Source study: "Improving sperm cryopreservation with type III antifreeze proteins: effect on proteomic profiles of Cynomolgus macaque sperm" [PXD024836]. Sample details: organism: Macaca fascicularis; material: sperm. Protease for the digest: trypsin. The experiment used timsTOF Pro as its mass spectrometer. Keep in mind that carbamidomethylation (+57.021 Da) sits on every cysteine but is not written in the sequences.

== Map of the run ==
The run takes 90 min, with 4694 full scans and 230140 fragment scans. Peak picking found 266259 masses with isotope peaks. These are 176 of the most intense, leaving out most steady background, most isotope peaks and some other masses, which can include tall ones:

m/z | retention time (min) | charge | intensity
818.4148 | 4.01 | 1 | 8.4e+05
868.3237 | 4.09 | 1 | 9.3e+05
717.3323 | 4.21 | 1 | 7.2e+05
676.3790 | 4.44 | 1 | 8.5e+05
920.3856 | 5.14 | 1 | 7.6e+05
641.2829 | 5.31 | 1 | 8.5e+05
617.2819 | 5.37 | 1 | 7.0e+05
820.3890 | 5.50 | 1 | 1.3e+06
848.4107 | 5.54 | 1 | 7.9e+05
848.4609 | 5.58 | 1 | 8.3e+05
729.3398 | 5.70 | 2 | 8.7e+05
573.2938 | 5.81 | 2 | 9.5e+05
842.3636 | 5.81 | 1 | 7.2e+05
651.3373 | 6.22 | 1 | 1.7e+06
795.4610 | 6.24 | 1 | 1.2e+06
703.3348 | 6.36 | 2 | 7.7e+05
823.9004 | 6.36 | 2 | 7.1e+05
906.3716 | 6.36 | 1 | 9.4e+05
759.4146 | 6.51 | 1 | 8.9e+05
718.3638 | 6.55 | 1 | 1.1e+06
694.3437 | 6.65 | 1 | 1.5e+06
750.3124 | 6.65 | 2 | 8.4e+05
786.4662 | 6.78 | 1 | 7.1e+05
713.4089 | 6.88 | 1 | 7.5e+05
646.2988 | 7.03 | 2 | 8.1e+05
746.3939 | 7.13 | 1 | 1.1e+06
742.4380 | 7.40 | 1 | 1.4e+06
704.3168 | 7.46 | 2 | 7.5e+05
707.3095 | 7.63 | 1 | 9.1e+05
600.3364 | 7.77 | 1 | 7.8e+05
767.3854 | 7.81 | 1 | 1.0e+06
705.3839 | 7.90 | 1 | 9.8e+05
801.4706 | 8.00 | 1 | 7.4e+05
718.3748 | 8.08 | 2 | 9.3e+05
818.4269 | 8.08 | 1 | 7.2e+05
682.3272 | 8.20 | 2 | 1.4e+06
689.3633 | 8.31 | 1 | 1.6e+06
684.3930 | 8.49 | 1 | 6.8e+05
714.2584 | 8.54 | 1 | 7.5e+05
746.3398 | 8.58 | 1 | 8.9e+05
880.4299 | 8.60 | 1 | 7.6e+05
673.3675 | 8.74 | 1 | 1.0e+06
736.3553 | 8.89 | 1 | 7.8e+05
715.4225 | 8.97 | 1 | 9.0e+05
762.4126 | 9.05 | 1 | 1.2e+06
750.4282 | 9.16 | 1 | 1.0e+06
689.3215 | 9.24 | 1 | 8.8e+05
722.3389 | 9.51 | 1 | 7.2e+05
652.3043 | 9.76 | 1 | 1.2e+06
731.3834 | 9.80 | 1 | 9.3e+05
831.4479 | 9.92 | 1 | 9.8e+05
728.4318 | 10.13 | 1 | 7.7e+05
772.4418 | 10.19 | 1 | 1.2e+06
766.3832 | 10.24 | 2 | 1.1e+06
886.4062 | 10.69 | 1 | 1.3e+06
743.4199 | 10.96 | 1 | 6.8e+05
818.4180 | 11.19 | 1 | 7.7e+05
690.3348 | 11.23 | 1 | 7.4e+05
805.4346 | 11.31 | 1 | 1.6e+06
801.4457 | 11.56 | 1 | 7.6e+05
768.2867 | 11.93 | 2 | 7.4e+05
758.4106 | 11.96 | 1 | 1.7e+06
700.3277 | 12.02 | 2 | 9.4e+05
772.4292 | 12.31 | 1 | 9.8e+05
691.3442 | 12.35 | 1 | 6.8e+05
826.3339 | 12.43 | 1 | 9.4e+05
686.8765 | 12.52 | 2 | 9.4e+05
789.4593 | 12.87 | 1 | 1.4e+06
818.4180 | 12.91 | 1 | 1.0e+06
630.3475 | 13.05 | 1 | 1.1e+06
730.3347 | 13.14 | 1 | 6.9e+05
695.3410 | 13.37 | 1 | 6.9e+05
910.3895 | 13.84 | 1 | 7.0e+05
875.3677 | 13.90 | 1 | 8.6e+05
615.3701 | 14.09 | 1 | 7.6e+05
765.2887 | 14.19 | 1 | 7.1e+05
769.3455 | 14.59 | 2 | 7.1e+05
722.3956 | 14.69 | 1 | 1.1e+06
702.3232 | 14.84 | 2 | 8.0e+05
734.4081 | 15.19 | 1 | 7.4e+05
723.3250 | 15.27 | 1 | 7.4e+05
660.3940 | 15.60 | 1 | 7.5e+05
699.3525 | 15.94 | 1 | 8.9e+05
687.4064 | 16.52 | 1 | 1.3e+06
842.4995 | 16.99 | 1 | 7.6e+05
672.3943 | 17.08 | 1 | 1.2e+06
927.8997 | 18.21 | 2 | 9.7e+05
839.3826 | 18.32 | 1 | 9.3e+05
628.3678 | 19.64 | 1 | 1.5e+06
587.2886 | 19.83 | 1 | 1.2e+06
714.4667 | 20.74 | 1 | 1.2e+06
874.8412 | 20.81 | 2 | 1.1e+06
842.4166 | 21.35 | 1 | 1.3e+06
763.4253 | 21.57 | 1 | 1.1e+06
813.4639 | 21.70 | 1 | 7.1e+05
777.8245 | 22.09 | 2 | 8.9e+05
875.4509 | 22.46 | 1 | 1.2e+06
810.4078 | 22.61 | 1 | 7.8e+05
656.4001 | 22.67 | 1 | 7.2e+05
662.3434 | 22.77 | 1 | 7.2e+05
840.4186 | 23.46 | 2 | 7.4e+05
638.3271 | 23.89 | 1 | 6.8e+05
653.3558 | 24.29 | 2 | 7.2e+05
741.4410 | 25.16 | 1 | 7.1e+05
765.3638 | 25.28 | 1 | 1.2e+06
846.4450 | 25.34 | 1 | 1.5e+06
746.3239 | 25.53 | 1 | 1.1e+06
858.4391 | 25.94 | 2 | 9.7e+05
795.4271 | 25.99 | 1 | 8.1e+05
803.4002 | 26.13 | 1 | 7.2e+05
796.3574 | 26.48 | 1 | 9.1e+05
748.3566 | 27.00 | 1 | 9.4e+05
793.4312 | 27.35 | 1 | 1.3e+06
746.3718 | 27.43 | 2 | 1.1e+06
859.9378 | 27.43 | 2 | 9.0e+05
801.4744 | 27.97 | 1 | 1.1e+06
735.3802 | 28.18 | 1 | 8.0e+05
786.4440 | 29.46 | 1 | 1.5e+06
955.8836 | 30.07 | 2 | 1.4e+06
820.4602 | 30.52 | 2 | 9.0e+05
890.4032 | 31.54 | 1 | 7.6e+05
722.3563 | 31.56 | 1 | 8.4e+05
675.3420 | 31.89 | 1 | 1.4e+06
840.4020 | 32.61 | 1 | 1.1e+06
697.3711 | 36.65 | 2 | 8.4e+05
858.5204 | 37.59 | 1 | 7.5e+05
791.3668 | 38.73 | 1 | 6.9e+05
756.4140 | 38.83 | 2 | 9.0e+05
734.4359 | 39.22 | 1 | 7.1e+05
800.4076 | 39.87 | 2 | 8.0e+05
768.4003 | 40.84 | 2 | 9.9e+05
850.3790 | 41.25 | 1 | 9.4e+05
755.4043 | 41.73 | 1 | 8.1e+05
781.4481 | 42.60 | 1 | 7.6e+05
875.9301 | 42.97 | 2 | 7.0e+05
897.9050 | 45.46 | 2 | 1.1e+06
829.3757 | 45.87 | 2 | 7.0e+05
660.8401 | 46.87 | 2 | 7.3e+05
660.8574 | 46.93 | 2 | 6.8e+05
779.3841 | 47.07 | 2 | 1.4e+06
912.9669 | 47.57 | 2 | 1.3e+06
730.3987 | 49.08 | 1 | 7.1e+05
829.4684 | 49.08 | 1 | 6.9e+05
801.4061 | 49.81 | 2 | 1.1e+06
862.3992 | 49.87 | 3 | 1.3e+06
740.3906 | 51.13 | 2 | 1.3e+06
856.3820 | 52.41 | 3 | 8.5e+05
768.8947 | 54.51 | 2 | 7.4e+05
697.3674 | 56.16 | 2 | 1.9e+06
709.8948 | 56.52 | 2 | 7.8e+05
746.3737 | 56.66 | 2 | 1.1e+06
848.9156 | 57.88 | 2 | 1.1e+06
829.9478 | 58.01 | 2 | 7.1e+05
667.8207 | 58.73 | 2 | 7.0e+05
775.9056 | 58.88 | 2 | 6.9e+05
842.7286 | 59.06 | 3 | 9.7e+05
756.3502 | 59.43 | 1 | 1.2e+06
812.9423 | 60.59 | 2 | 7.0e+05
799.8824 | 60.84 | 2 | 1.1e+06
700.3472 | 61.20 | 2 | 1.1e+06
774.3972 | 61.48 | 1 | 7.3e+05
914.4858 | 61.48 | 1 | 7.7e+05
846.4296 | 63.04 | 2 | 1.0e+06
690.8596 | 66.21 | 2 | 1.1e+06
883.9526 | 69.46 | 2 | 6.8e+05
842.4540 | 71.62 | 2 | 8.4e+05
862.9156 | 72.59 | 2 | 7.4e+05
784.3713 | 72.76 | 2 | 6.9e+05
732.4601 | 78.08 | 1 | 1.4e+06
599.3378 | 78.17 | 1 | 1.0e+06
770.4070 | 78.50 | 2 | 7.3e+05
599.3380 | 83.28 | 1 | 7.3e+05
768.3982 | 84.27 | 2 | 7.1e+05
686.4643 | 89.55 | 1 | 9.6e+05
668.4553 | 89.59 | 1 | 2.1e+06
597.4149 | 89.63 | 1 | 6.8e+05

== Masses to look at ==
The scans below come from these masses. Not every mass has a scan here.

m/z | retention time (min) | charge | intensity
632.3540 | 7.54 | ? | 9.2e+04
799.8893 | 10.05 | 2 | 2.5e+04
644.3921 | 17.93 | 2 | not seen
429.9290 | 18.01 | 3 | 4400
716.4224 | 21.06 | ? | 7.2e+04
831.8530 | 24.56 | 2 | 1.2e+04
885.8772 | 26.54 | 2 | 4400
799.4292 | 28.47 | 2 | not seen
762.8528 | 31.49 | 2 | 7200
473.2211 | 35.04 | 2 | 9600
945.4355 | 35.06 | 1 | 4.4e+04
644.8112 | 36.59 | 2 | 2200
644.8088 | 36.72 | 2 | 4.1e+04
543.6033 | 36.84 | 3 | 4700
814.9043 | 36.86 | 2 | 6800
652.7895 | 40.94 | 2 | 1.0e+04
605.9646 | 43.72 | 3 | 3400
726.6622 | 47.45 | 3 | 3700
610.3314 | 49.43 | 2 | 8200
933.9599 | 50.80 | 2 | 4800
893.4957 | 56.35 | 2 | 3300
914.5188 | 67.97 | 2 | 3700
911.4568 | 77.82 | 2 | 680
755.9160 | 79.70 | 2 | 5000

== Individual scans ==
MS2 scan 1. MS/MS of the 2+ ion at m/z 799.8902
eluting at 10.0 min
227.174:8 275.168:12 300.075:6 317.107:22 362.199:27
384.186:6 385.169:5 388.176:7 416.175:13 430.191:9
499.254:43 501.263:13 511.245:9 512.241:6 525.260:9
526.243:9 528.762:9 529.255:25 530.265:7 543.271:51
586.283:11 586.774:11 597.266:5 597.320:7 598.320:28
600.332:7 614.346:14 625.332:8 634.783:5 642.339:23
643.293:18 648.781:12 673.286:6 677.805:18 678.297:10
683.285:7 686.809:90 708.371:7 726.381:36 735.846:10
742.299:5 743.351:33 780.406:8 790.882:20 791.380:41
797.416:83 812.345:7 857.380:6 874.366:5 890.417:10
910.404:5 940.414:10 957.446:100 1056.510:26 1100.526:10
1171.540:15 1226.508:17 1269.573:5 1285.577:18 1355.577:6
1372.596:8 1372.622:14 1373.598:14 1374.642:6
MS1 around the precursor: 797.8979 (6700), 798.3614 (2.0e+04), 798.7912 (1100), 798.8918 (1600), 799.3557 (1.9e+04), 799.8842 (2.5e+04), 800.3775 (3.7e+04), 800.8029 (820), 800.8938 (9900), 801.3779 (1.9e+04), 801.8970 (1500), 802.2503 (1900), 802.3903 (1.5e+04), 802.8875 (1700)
Putative peptide: IISNDVCAQVHSQK, probability 0.99
Matched peaks: y2 (275.168), y3 (362.199), y4 (499.254), y5 (598.320), y6 (726.381), y7 (797.416), y8 (957.446), y9 (1056.510), y9++ (528.762), y10 (1171.540), y11 (1285.577), y11++ (643.293), y12 (1372.622), y12++ (686.809), y13++ (743.351), b2 (227.174), b5 (543.271), b6 (642.339), b10 (1100.526), y6-H2O (708.371), y8-NH3 (940.414), y11-NH3++ (634.783), y12-NH3 (1355.577), y12-H2O++ (677.805), y12-NH3++ (678.297), b5-H2O (525.260), b5-NH3 (526.243), a6 (614.346), parent-H2O++ (790.882), parent-NH3++ (791.380), internal SND (317.107), internal SNDV (416.175), internal ISND (430.191)

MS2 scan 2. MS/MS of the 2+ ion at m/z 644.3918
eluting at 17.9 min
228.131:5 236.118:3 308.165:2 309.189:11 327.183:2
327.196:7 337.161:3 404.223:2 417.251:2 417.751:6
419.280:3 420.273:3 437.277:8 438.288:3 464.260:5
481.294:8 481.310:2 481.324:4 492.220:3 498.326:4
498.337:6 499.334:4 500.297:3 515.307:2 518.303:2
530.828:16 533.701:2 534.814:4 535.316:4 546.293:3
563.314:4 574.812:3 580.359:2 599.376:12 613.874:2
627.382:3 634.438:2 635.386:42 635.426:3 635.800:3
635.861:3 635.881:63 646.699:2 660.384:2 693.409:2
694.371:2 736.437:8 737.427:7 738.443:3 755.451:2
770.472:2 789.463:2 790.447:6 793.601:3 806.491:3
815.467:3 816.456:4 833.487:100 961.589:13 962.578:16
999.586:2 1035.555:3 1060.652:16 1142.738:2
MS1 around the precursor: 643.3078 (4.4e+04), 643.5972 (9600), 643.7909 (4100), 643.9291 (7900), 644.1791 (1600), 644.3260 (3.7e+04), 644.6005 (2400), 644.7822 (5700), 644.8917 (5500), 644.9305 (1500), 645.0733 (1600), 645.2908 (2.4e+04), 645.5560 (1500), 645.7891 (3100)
Putative peptide: QVVKPHTPLIR, probability 0.99
Matched peaks: y4 (498.337), y5 (599.376), y6 (736.437), y7 (833.487), y7++ (417.251), y8 (961.589), y8++ (481.294), y9 (1060.652), y9++ (530.828), y10++ (580.359), b2 (228.131), b3 (327.196), b7 (790.447), y4-NH3 (481.310), y7-H2O (815.467), y7-NH3 (816.456), b3-H2O (309.189), b4-H2O (437.277), b5-NH3 (535.316), parent-H2O++ (635.386), parent-NH3++ (635.881), internal PHTPL (546.293)

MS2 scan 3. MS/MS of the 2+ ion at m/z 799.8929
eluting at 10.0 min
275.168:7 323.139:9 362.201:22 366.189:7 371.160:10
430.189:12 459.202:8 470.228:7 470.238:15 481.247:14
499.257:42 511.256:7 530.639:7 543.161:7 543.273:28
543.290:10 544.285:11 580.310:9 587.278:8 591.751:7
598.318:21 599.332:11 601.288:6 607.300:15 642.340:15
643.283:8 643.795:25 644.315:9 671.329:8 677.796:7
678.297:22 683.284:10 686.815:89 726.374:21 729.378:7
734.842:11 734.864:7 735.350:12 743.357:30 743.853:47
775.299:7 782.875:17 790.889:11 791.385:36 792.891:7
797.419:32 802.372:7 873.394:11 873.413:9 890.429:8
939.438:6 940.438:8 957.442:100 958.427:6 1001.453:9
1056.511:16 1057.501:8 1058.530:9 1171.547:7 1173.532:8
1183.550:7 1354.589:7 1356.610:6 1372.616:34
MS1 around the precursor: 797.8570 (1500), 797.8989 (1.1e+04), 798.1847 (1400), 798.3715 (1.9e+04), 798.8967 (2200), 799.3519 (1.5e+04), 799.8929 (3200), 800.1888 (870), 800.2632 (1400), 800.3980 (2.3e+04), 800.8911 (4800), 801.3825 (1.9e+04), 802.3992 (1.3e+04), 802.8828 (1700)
The same precursor as scan 1 and at about the same time. The peaks in common include scan 1's y7, y8, y9, y10, y11++, y12, y12++ and y13++.
Putative peptide: IISNDVCAQVHSQK, probability 0.99
Matched peaks: y2 (275.168), y3 (362.201), y4 (499.257), y5 (598.318), y6 (726.374), y7 (797.419), y8 (957.442), y9 (1056.511), y10 (1171.547), y11++ (643.283), y12 (1372.616), y12++ (686.815), y13++ (743.357), b5 (543.273), b6 (642.340), b7 (802.372), b8 (873.413), b9 (1001.453), y4-H2O (481.247), y5-H2O (580.310), y8-H2O (939.438), y8-NH3 (940.438), y8-H2O++ (470.228), y12-H2O (1354.589), y12-H2O++ (677.796), y12-NH3++ (678.297), y13-NH3++ (734.842), parent-H2O++ (790.889), parent-NH3++ (791.385), internal ISND (430.189), y13-NH3++ isotope (735.350), y13++ isotope (743.853)

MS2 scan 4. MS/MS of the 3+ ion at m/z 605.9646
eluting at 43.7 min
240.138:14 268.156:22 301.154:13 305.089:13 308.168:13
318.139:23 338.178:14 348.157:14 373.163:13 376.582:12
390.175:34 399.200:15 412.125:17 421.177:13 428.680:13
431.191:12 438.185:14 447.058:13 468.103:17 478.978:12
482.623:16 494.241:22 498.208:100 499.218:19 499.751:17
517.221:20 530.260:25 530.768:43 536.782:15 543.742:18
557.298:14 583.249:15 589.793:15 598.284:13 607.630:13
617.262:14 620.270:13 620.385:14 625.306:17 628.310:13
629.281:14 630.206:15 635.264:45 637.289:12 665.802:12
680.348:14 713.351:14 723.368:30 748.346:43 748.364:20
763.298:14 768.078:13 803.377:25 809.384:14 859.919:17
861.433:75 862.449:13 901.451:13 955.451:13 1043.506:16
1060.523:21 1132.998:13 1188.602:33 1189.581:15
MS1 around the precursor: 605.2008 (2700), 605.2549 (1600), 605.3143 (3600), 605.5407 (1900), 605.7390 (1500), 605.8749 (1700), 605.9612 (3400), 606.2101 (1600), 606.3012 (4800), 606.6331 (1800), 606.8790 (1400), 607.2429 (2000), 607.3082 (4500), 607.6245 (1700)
Putative peptide: PICSGLQAQILHCYR, probability 0.99
Matched peaks: y2 (338.178), y3 (498.208), y4 (635.264), y4++ (318.139), y5 (748.364), y6 (861.433), y8 (1060.523), y8++ (530.768), y9 (1188.602), y12++ (723.368), y13++ (803.377), y14++ (859.919), b6 (628.310), b9 (955.451), y8-NH3 (1043.506), b8-H2O (809.384), internal CSG (305.089)

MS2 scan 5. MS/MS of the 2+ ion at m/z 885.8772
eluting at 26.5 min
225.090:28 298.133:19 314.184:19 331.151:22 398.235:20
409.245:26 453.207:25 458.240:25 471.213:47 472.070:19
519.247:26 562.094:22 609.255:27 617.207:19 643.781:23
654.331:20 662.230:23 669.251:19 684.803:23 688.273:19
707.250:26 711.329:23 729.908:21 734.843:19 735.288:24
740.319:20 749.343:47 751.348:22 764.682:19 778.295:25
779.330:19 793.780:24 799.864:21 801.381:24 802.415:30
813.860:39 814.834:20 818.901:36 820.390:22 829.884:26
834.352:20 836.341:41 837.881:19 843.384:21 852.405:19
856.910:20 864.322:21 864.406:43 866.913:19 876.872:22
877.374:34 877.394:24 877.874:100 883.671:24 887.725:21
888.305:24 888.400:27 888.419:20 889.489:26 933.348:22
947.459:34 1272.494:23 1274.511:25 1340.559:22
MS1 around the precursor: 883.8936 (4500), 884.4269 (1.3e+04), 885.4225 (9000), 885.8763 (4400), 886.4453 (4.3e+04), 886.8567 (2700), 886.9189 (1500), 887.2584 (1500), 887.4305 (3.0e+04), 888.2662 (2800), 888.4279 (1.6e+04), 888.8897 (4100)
Putative peptide: NLGLTHDSAGCYCFR, probability 0.50
Matched peaks: y10 (1272.494), b4 (398.235), y12-NH3++ (735.288), b8-H2O (820.390), parent-H2O++ (876.872), parent-NH3++ (877.374)

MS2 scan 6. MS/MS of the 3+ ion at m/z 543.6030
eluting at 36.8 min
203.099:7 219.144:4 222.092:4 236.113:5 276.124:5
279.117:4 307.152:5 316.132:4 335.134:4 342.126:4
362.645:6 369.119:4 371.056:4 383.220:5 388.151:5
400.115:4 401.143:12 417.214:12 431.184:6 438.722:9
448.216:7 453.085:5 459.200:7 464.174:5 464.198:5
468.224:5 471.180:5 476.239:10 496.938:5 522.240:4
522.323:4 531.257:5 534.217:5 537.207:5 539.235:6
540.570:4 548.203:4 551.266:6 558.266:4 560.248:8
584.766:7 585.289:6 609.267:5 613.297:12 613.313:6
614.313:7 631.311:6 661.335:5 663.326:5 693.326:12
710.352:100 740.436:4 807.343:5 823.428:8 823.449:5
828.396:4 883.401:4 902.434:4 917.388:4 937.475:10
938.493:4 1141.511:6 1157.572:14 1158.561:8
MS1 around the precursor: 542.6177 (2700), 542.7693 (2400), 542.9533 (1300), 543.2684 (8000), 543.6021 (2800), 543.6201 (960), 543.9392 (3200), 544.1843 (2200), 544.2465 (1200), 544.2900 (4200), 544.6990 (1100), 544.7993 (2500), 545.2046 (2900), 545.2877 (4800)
Putative peptide: PVFQGYNLPHATER, probability 0.99
Matched peaks: y4 (476.239), y5 (613.297), y5++ (307.152), y6 (710.352), y7 (823.428), y8 (937.475), y10 (1157.572), b12++ (663.326), y6-NH3 (693.326), b8-NH3 (902.434), internal GYN (335.134), internal GYNL (448.216)

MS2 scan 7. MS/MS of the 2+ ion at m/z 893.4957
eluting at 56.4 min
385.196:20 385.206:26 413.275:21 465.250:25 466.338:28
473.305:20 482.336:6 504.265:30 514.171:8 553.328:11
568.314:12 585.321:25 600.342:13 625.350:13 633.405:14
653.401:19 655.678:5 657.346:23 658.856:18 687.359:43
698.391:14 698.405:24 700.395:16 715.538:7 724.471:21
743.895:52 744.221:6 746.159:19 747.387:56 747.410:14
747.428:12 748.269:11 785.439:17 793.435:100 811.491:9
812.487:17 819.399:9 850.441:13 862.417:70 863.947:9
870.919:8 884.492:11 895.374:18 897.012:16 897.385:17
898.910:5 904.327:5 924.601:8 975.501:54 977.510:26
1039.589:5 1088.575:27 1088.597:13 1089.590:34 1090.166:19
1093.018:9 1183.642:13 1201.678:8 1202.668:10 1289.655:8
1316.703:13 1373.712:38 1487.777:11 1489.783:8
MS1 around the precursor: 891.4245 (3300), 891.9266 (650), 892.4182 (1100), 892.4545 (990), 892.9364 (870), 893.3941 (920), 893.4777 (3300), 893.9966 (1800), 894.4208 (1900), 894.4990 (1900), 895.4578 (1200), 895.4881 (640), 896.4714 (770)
Putative peptide: TVVLGDLLIDDKDTIR, probability 0.99
Matched peaks: y6 (747.410), y7 (862.417), y8 (975.501), y9 (1088.597), y10 (1201.678), y11 (1316.703), y11++ (658.856), y12 (1373.712), y12++ (687.359), y13++ (743.895), y14++ (793.435), b4 (413.275), b6 (585.321), b7 (698.405), b8 (811.491), b10 (1039.589), parent-H2O++ (884.492), internal VLGD (385.206)

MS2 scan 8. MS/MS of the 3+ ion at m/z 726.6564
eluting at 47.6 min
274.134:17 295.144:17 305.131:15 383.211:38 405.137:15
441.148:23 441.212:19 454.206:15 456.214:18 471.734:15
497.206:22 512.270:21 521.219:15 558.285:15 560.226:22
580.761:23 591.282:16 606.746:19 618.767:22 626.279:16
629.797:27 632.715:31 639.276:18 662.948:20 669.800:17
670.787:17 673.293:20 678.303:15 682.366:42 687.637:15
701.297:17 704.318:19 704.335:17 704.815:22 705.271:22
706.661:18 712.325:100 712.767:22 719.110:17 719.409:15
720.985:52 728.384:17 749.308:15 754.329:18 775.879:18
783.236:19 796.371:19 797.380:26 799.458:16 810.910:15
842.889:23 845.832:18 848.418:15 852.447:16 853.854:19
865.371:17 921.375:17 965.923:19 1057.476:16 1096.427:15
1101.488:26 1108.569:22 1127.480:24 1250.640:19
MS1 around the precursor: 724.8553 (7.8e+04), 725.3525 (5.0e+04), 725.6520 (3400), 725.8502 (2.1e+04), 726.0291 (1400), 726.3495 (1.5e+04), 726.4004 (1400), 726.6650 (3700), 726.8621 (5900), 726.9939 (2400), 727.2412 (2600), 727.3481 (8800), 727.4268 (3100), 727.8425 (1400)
Putative peptide: GMDHFLYGLSDEMK[Carbamyl]QAHR, probability 0.40
Matched peaks: y3 (383.211), y5 (682.366), y7++ (471.734), y8 (1057.476), b4 (441.148), b6 (701.297), b8 (921.375), b11++ (618.767), y2-NH3 (295.144), y6-NH3 (796.371), y9-NH3 (1127.480), parent-NH3+++ (720.985)

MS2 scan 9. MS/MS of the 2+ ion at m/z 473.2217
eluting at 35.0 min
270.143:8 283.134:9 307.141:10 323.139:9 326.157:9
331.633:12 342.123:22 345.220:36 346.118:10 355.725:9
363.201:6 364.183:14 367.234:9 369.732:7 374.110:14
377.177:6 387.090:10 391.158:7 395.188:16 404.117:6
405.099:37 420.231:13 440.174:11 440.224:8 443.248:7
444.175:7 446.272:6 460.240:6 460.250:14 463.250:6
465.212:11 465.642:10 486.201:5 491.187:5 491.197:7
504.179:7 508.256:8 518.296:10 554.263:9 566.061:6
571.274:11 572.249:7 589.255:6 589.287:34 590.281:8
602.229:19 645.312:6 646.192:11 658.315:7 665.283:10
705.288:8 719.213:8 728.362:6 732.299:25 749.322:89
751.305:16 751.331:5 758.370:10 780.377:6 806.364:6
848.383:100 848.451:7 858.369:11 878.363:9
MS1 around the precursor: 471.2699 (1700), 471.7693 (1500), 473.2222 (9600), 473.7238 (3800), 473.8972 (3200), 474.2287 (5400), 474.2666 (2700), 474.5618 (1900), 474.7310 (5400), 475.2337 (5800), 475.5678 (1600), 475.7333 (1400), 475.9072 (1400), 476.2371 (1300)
Putative peptide: PVCEDIGR, probability 0.99
Matched peaks: y3 (345.220), y4 (460.250), y5 (589.287), y6 (749.322), y7 (848.383), b4 (486.201), y5-H2O (571.274), y6-NH3 (732.299)

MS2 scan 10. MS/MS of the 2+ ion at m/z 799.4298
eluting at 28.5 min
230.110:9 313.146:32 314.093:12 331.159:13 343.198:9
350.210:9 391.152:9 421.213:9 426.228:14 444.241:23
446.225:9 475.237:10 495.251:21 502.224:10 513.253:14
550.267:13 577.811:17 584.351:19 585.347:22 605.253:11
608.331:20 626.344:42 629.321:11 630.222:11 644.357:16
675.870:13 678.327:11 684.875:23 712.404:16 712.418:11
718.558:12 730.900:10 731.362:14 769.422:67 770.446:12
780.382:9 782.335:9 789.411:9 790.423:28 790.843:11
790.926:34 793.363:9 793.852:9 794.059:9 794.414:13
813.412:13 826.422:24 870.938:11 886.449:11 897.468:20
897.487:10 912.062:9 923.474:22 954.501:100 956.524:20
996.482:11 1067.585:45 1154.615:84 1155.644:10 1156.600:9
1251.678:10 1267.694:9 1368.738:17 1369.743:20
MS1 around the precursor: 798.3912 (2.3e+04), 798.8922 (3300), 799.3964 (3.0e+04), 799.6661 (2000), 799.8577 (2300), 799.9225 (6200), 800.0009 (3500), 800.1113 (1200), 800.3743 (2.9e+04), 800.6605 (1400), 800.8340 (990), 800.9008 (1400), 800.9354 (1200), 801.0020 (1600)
Putative peptide: TQTISLGQGQGPIAAR, probability 0.99
Matched peaks: y6 (584.351), y7 (712.404), y8 (769.422), y9 (897.487), y10 (954.501), y11 (1067.585), y12 (1154.615), y12++ (577.811), y13 (1267.694), y14 (1368.738), y14++ (684.875), b2 (230.110), b3 (331.159), b4 (444.241), b6 (644.357), b9 (886.449), y14-H2O++ (675.870), b3-H2O (313.146), b4-H2O (426.228), b5-H2O (513.253), b6-H2O (626.344), parent-H2O++ (790.423), parent-NH3++ (790.926), y14 isotope (1369.743)

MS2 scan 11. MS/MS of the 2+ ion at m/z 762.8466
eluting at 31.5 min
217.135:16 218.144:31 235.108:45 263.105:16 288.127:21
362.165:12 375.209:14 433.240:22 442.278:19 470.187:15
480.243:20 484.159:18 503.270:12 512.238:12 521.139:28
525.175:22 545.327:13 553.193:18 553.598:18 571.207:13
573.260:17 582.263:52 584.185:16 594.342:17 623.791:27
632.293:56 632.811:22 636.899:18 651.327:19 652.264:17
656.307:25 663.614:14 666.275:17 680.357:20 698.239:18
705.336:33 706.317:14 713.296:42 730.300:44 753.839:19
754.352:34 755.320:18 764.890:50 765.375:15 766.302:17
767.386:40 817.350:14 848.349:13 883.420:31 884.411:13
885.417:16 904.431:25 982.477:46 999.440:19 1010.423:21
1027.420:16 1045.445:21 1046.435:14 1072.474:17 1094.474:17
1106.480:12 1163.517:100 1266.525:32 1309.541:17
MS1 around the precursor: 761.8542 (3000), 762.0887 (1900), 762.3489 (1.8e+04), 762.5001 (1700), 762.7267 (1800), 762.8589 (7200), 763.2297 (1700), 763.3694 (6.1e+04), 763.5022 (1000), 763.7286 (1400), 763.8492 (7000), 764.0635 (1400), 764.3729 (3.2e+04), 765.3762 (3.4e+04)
Putative peptide: DFVGDSHSSIFDAK, probability 0.70
Matched peaks: y2 (218.144), y4 (480.243), y6 (680.357), y7 (767.386), y8 (904.431), y10 (1106.480), y11 (1163.517), y11++ (582.263), y13++ (705.336), b2 (263.105), b3 (362.165), b10 (1045.445), y11-H2O++ (573.260), b10-H2O (1027.420), a2 (235.108), parent-H2O++ (753.839)

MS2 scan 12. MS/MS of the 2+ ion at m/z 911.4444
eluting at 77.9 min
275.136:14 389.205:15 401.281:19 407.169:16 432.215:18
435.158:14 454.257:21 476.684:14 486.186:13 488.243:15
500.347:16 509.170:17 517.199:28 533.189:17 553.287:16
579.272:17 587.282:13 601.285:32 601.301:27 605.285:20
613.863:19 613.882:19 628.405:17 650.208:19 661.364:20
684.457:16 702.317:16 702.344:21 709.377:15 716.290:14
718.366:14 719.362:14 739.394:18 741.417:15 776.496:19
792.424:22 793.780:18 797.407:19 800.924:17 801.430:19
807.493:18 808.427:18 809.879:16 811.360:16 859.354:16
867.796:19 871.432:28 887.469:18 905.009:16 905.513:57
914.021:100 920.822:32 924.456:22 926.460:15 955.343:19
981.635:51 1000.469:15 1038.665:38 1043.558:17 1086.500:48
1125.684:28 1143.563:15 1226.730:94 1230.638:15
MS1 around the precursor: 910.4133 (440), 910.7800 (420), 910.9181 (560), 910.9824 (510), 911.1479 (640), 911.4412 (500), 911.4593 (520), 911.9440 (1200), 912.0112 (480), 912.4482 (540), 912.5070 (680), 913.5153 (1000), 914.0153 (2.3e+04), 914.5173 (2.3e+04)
Putative peptide: SLGTTYIYDFPEIFR, probability 0.60
Matched peaks: y5 (661.364), y6 (808.427), b6-H2O (605.285), b7-H2O (718.366)

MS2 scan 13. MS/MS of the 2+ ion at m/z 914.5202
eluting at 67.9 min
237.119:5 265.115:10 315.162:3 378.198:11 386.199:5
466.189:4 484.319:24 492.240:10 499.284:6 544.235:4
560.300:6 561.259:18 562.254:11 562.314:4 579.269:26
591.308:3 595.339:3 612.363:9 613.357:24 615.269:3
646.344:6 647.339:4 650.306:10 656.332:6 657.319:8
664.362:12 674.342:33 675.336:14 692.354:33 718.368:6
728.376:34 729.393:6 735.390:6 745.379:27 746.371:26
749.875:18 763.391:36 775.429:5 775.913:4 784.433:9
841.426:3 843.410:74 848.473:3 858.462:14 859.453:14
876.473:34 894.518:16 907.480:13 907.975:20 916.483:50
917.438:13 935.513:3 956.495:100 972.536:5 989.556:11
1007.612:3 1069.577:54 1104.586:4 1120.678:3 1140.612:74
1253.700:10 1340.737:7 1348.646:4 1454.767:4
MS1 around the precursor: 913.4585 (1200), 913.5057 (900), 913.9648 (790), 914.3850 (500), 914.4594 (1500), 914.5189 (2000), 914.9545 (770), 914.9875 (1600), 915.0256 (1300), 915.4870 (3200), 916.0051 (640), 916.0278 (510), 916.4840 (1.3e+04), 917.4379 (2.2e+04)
Putative peptide: YTTLTQILPPTEPLLK, probability 0.35
Matched peaks: y8 (894.518), y9 (1007.612), y10 (1120.678), b2 (265.115), a2 (237.119)

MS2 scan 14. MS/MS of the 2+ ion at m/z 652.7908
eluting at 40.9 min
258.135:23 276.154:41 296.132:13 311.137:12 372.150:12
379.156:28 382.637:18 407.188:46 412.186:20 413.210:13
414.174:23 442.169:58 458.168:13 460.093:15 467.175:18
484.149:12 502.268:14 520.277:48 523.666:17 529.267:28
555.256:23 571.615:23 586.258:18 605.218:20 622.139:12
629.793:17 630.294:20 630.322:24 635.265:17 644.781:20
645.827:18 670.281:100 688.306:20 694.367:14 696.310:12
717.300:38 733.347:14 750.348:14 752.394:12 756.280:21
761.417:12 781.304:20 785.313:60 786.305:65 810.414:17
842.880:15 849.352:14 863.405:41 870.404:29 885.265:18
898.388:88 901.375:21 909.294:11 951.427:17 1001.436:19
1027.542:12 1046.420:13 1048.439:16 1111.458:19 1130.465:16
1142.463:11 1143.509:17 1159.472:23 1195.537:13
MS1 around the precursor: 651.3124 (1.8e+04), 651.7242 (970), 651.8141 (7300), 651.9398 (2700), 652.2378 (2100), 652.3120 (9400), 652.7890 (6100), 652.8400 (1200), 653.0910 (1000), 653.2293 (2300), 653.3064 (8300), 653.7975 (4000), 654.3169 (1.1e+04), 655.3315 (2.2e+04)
Putative peptide: QAE[Dehydrated]MLDDLMEK, probability 0.75
Matched peaks: y2 (276.154), y3 (407.188), y4 (520.277), y6 (750.348), y7 (863.405), b3 (311.137), b4 (442.169), b5 (555.256), b6 (670.281), b7 (785.313), b8 (898.388), y4-H2O (502.268), y10-NH3 (1159.472)

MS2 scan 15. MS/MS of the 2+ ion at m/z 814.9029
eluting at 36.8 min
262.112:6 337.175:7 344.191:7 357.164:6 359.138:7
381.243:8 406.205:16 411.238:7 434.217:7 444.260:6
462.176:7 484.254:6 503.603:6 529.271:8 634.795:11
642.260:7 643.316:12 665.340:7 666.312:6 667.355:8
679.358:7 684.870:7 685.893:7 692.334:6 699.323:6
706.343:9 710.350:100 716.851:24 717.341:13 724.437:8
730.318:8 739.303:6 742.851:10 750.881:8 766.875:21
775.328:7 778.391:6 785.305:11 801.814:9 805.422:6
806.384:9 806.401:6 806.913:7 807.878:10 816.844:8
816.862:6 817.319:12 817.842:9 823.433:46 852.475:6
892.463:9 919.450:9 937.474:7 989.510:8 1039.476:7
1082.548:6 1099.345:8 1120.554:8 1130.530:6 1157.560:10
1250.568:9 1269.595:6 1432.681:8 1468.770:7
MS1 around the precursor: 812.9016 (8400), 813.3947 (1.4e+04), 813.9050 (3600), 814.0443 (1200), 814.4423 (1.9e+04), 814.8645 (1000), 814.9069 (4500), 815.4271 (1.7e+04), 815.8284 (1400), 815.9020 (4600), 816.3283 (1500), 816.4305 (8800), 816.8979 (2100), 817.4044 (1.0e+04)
Same neutral mass as scan 6, in a different charge state and at about the same time. Recurring here: that scan's y6, y7, y8 and y10.
Putative peptide: PVFQGYNLPHATER, probability 0.99
Matched peaks: y6 (710.350), y7 (823.433), y8 (937.474), y10 (1157.560), y11++ (643.316), y12 (1432.681), y12++ (716.851), b3 (344.191), b5 (529.271), b6 (692.334), b7 (806.384), b8 (919.450), y7-H2O (805.422), y11-NH3++ (634.795), parent-NH3++ (806.401)

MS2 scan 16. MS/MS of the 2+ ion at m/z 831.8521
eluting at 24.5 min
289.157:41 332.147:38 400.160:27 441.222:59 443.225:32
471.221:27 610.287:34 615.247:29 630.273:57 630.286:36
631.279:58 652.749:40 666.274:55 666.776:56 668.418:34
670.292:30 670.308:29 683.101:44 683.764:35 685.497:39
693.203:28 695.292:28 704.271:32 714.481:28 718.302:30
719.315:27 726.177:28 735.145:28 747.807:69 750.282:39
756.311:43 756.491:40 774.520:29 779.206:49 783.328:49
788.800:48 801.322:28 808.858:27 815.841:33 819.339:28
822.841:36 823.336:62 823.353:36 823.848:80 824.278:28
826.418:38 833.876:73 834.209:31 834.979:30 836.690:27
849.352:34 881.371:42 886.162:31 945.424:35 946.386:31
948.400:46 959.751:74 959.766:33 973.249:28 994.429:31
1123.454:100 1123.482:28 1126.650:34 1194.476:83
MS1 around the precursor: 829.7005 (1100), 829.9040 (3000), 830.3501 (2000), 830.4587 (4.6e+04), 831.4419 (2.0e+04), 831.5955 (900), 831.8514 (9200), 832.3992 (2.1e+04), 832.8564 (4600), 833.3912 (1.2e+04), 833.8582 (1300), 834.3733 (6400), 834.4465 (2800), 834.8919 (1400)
Putative peptide: PAYHAENYSPEDNR, probability 0.99
Matched peaks: y2 (289.157), y5 (630.286), y8 (994.429), y9 (1123.454), y10 (1194.476), y11++ (666.274), y12++ (747.807), b7 (783.328), b8 (946.386), b11++ (630.273), parent-H2O++ (822.841), parent-NH3++ (823.353), y11++ isotope (666.776), parent-H2O++ isotope (823.336)

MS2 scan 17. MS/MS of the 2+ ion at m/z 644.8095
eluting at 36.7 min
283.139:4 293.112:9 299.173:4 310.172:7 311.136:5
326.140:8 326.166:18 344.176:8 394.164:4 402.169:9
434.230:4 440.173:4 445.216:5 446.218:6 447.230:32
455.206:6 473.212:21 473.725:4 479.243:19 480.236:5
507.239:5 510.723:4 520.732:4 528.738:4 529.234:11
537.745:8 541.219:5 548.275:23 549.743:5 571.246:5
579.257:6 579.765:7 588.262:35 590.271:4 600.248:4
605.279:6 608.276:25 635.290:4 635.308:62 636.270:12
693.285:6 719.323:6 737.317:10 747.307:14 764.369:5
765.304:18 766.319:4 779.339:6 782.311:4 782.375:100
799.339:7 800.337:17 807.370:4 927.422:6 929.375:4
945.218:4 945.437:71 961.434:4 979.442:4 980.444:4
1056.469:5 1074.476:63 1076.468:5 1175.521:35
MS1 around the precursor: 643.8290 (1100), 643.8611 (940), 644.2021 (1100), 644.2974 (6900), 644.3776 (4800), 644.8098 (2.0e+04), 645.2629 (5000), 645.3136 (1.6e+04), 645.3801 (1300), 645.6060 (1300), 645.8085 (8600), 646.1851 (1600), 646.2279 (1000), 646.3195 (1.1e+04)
Putative peptide: LTEYFSTHYK, probability 0.99
Matched peaks: y2 (310.172), y3 (447.230), y4 (548.275), y5 (635.308), y6 (782.375), y7 (945.437), y8 (1074.476), y8++ (537.745), y9 (1175.521), y9++ (588.262), b3 (344.176), b4 (507.239), b8 (979.442), y6-H2O (764.369), y7-H2O (927.422), y8-H2O (1056.469), y8-H2O++ (528.738), y8-NH3++ (529.234), y9-H2O++ (579.257), b3-H2O (326.166), b8-H2O (961.434), a4 (479.243), internal YF-CO (283.139), internal EY (293.112), internal YF (311.136), internal STH (326.140), internal THY (402.169), internal FSTH (473.212), internal TEYF (541.219), b8 isotope (980.444)

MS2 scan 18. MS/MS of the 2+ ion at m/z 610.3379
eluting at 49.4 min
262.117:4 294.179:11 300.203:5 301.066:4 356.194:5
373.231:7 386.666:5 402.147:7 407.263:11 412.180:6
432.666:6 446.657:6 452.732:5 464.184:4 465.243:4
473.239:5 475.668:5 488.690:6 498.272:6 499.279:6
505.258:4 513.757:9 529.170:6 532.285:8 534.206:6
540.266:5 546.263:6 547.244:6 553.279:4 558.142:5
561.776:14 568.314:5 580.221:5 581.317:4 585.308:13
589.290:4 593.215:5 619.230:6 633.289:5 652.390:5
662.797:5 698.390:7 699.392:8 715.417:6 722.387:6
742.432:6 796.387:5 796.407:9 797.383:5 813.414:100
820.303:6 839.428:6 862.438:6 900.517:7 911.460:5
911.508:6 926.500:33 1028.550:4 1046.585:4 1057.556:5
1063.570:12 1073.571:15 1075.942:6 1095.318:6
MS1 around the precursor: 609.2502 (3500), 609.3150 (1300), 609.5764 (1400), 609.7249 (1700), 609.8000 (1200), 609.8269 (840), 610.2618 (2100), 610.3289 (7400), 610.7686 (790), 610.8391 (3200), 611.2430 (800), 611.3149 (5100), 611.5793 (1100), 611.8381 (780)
Putative peptide: RPPFSIDLFK, probability 0.99
Matched peaks: y2 (294.179), y3 (407.263), y9 (1063.570), y9++ (532.285), b4 (498.272), b5 (585.308), b6 (698.390), b7 (813.414), b8 (926.500), b9 (1073.571), y4-NH3 (505.258), b7-NH3 (796.387)

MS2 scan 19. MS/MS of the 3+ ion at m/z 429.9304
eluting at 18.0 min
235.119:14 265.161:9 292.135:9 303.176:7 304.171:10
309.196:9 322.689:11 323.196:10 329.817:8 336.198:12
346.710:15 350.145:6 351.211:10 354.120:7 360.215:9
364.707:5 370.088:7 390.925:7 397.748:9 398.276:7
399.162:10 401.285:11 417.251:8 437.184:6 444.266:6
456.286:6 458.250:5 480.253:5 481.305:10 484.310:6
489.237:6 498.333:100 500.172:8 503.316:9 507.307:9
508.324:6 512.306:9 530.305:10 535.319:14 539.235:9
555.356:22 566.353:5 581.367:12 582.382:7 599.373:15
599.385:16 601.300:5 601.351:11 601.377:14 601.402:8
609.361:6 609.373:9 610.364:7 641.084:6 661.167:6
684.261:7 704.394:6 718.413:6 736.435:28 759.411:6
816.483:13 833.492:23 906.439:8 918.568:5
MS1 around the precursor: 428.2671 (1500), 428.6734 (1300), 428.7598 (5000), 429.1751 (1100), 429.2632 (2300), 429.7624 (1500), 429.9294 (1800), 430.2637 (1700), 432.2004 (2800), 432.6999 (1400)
Same neutral mass as scan 2, at another charge and at about the same time. Recurring here: that scan's y4, y5, y6, y7, y7++ and y8++.
Putative peptide: QVVKPHTPLIR, probability 0.99
Matched peaks: y3 (401.285), y4 (498.333), y5 (599.385), y6 (736.435), y7 (833.492), y7++ (417.251), y8++ (481.305), b8++ (444.266), y5-H2O (581.367), y6-NH3++ (360.215), y7-NH3 (816.483), b3-H2O (309.196), b5-NH3 (535.319), b6-H2O++ (336.198)

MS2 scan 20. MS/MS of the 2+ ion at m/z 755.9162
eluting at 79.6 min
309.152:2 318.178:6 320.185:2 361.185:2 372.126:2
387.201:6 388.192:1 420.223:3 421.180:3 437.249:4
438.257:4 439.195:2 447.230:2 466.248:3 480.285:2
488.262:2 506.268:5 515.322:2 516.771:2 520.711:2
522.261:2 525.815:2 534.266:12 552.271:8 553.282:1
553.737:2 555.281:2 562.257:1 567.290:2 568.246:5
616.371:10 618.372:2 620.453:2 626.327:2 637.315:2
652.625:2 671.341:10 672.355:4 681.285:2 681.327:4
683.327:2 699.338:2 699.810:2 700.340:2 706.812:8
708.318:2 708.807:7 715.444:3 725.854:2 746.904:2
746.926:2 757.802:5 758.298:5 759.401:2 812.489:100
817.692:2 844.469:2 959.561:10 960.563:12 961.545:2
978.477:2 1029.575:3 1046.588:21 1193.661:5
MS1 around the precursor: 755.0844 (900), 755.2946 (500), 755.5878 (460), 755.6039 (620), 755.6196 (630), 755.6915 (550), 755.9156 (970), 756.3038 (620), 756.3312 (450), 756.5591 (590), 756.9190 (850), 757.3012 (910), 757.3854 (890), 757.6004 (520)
Putative peptide: LGFFSFPVTQVLR, probability 0.99
Matched peaks: y4 (515.322), y5 (616.371), y6 (715.444), y7 (812.489), y8 (959.561), y8++ (480.285), y9 (1046.588), y10 (1193.661), b3 (318.178), b5 (552.271), b6 (699.338), y9-NH3 (1029.575), b4-H2O (447.230), b5-H2O (534.266), b6-H2O (681.327), parent-H2O++ (746.926), internal GFFS (439.195), y8 isotope (960.563)

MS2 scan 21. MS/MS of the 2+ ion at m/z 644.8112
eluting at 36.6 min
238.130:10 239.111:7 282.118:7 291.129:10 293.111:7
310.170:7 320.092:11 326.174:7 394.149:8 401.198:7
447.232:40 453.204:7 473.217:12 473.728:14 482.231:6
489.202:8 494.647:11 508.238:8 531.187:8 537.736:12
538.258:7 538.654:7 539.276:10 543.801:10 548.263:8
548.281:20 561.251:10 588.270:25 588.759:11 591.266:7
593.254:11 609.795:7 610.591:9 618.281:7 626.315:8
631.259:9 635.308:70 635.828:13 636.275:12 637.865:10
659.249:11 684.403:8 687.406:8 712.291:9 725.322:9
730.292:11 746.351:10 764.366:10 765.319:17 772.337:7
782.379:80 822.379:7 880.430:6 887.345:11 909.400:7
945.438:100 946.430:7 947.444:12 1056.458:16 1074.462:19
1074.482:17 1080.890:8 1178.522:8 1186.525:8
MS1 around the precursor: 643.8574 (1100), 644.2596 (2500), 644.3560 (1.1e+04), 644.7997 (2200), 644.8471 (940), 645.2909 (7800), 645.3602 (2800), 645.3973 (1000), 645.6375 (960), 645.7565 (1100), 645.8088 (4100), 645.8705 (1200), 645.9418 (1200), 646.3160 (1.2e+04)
Same precursor as scan 17 and at about the same time. Shared peaks include that scan's y3, y4, y5, y6, y7, y8, y8++ and y9++.
Putative peptide: LTEYFSTHYK, probability 0.99
Matched peaks: y2 (310.170), y3 (447.232), y4 (548.281), y5 (635.308), y6 (782.379), y7 (945.438), y7++ (473.217), y8 (1074.482), y8++ (537.736), y9++ (588.270), y5-NH3 (618.281), y6-H2O (764.366), y8-H2O (1056.458), b3-H2O (326.174), internal TH (239.111), internal EY (293.111)

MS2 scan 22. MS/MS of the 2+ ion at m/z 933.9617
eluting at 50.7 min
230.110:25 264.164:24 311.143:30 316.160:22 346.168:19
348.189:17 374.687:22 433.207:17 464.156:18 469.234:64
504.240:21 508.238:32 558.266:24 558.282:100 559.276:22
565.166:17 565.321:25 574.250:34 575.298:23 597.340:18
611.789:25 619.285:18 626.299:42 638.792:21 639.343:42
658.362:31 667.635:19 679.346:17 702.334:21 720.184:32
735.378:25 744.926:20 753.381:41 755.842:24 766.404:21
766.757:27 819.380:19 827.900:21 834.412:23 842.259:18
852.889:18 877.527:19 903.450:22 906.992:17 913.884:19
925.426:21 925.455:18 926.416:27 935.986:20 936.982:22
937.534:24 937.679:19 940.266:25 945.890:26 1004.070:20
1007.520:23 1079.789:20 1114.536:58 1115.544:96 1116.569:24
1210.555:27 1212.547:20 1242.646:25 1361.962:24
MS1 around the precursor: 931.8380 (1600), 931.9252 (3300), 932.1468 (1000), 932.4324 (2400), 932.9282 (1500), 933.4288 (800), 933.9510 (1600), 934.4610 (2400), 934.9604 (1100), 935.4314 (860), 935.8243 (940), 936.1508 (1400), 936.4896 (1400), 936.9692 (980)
Putative peptide: VTYFNKPDIDAWELR, probability 0.30
Matched peaks: y9 (1114.536), y10 (1242.646), b6 (753.381), b6-H2O (735.378), parent-NH3++ (925.455)

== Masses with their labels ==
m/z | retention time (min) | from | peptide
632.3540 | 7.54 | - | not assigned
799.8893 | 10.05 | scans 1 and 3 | IISNDVCAQVHSQK
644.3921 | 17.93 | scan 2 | QVVKPHTPLIR
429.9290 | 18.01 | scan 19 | QVVKPHTPLIR
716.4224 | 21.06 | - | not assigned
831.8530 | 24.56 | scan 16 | PAYHAENYSPEDNR
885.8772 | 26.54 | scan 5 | NLGLTHDSAGCYCFR (only a guess)
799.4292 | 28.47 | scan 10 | TQTISLGQGQGPIAAR
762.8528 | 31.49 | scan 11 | DFVGDSHSSIFDAK (uncertain)
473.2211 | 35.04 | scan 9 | PVCEDIGR
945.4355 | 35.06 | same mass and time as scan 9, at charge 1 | PVCEDIGR
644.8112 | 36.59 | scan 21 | LTEYFSTHYK
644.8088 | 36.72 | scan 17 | LTEYFSTHYK
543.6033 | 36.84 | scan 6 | PVFQGYNLPHATER
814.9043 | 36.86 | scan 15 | PVFQGYNLPHATER
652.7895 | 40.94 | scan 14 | QAE[Dehydrated]MLDDLMEK (uncertain)
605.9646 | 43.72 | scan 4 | PICSGLQAQILHCYR
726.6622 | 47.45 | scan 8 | GMDHFLYGLSDEMK[Carbamyl]QAHR (only a guess)
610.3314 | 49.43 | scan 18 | RPPFSIDLFK
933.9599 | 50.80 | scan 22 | VTYFNKPDIDAWELR (only a guess)
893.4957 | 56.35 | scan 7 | TVVLGDLLIDDKDTIR
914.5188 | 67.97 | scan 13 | YTTLTQILPPTEPLLK (only a guess)
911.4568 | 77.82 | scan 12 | SLGTTYIYDFPEIFR (uncertain)
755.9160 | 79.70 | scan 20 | LGFFSFPVTQVLR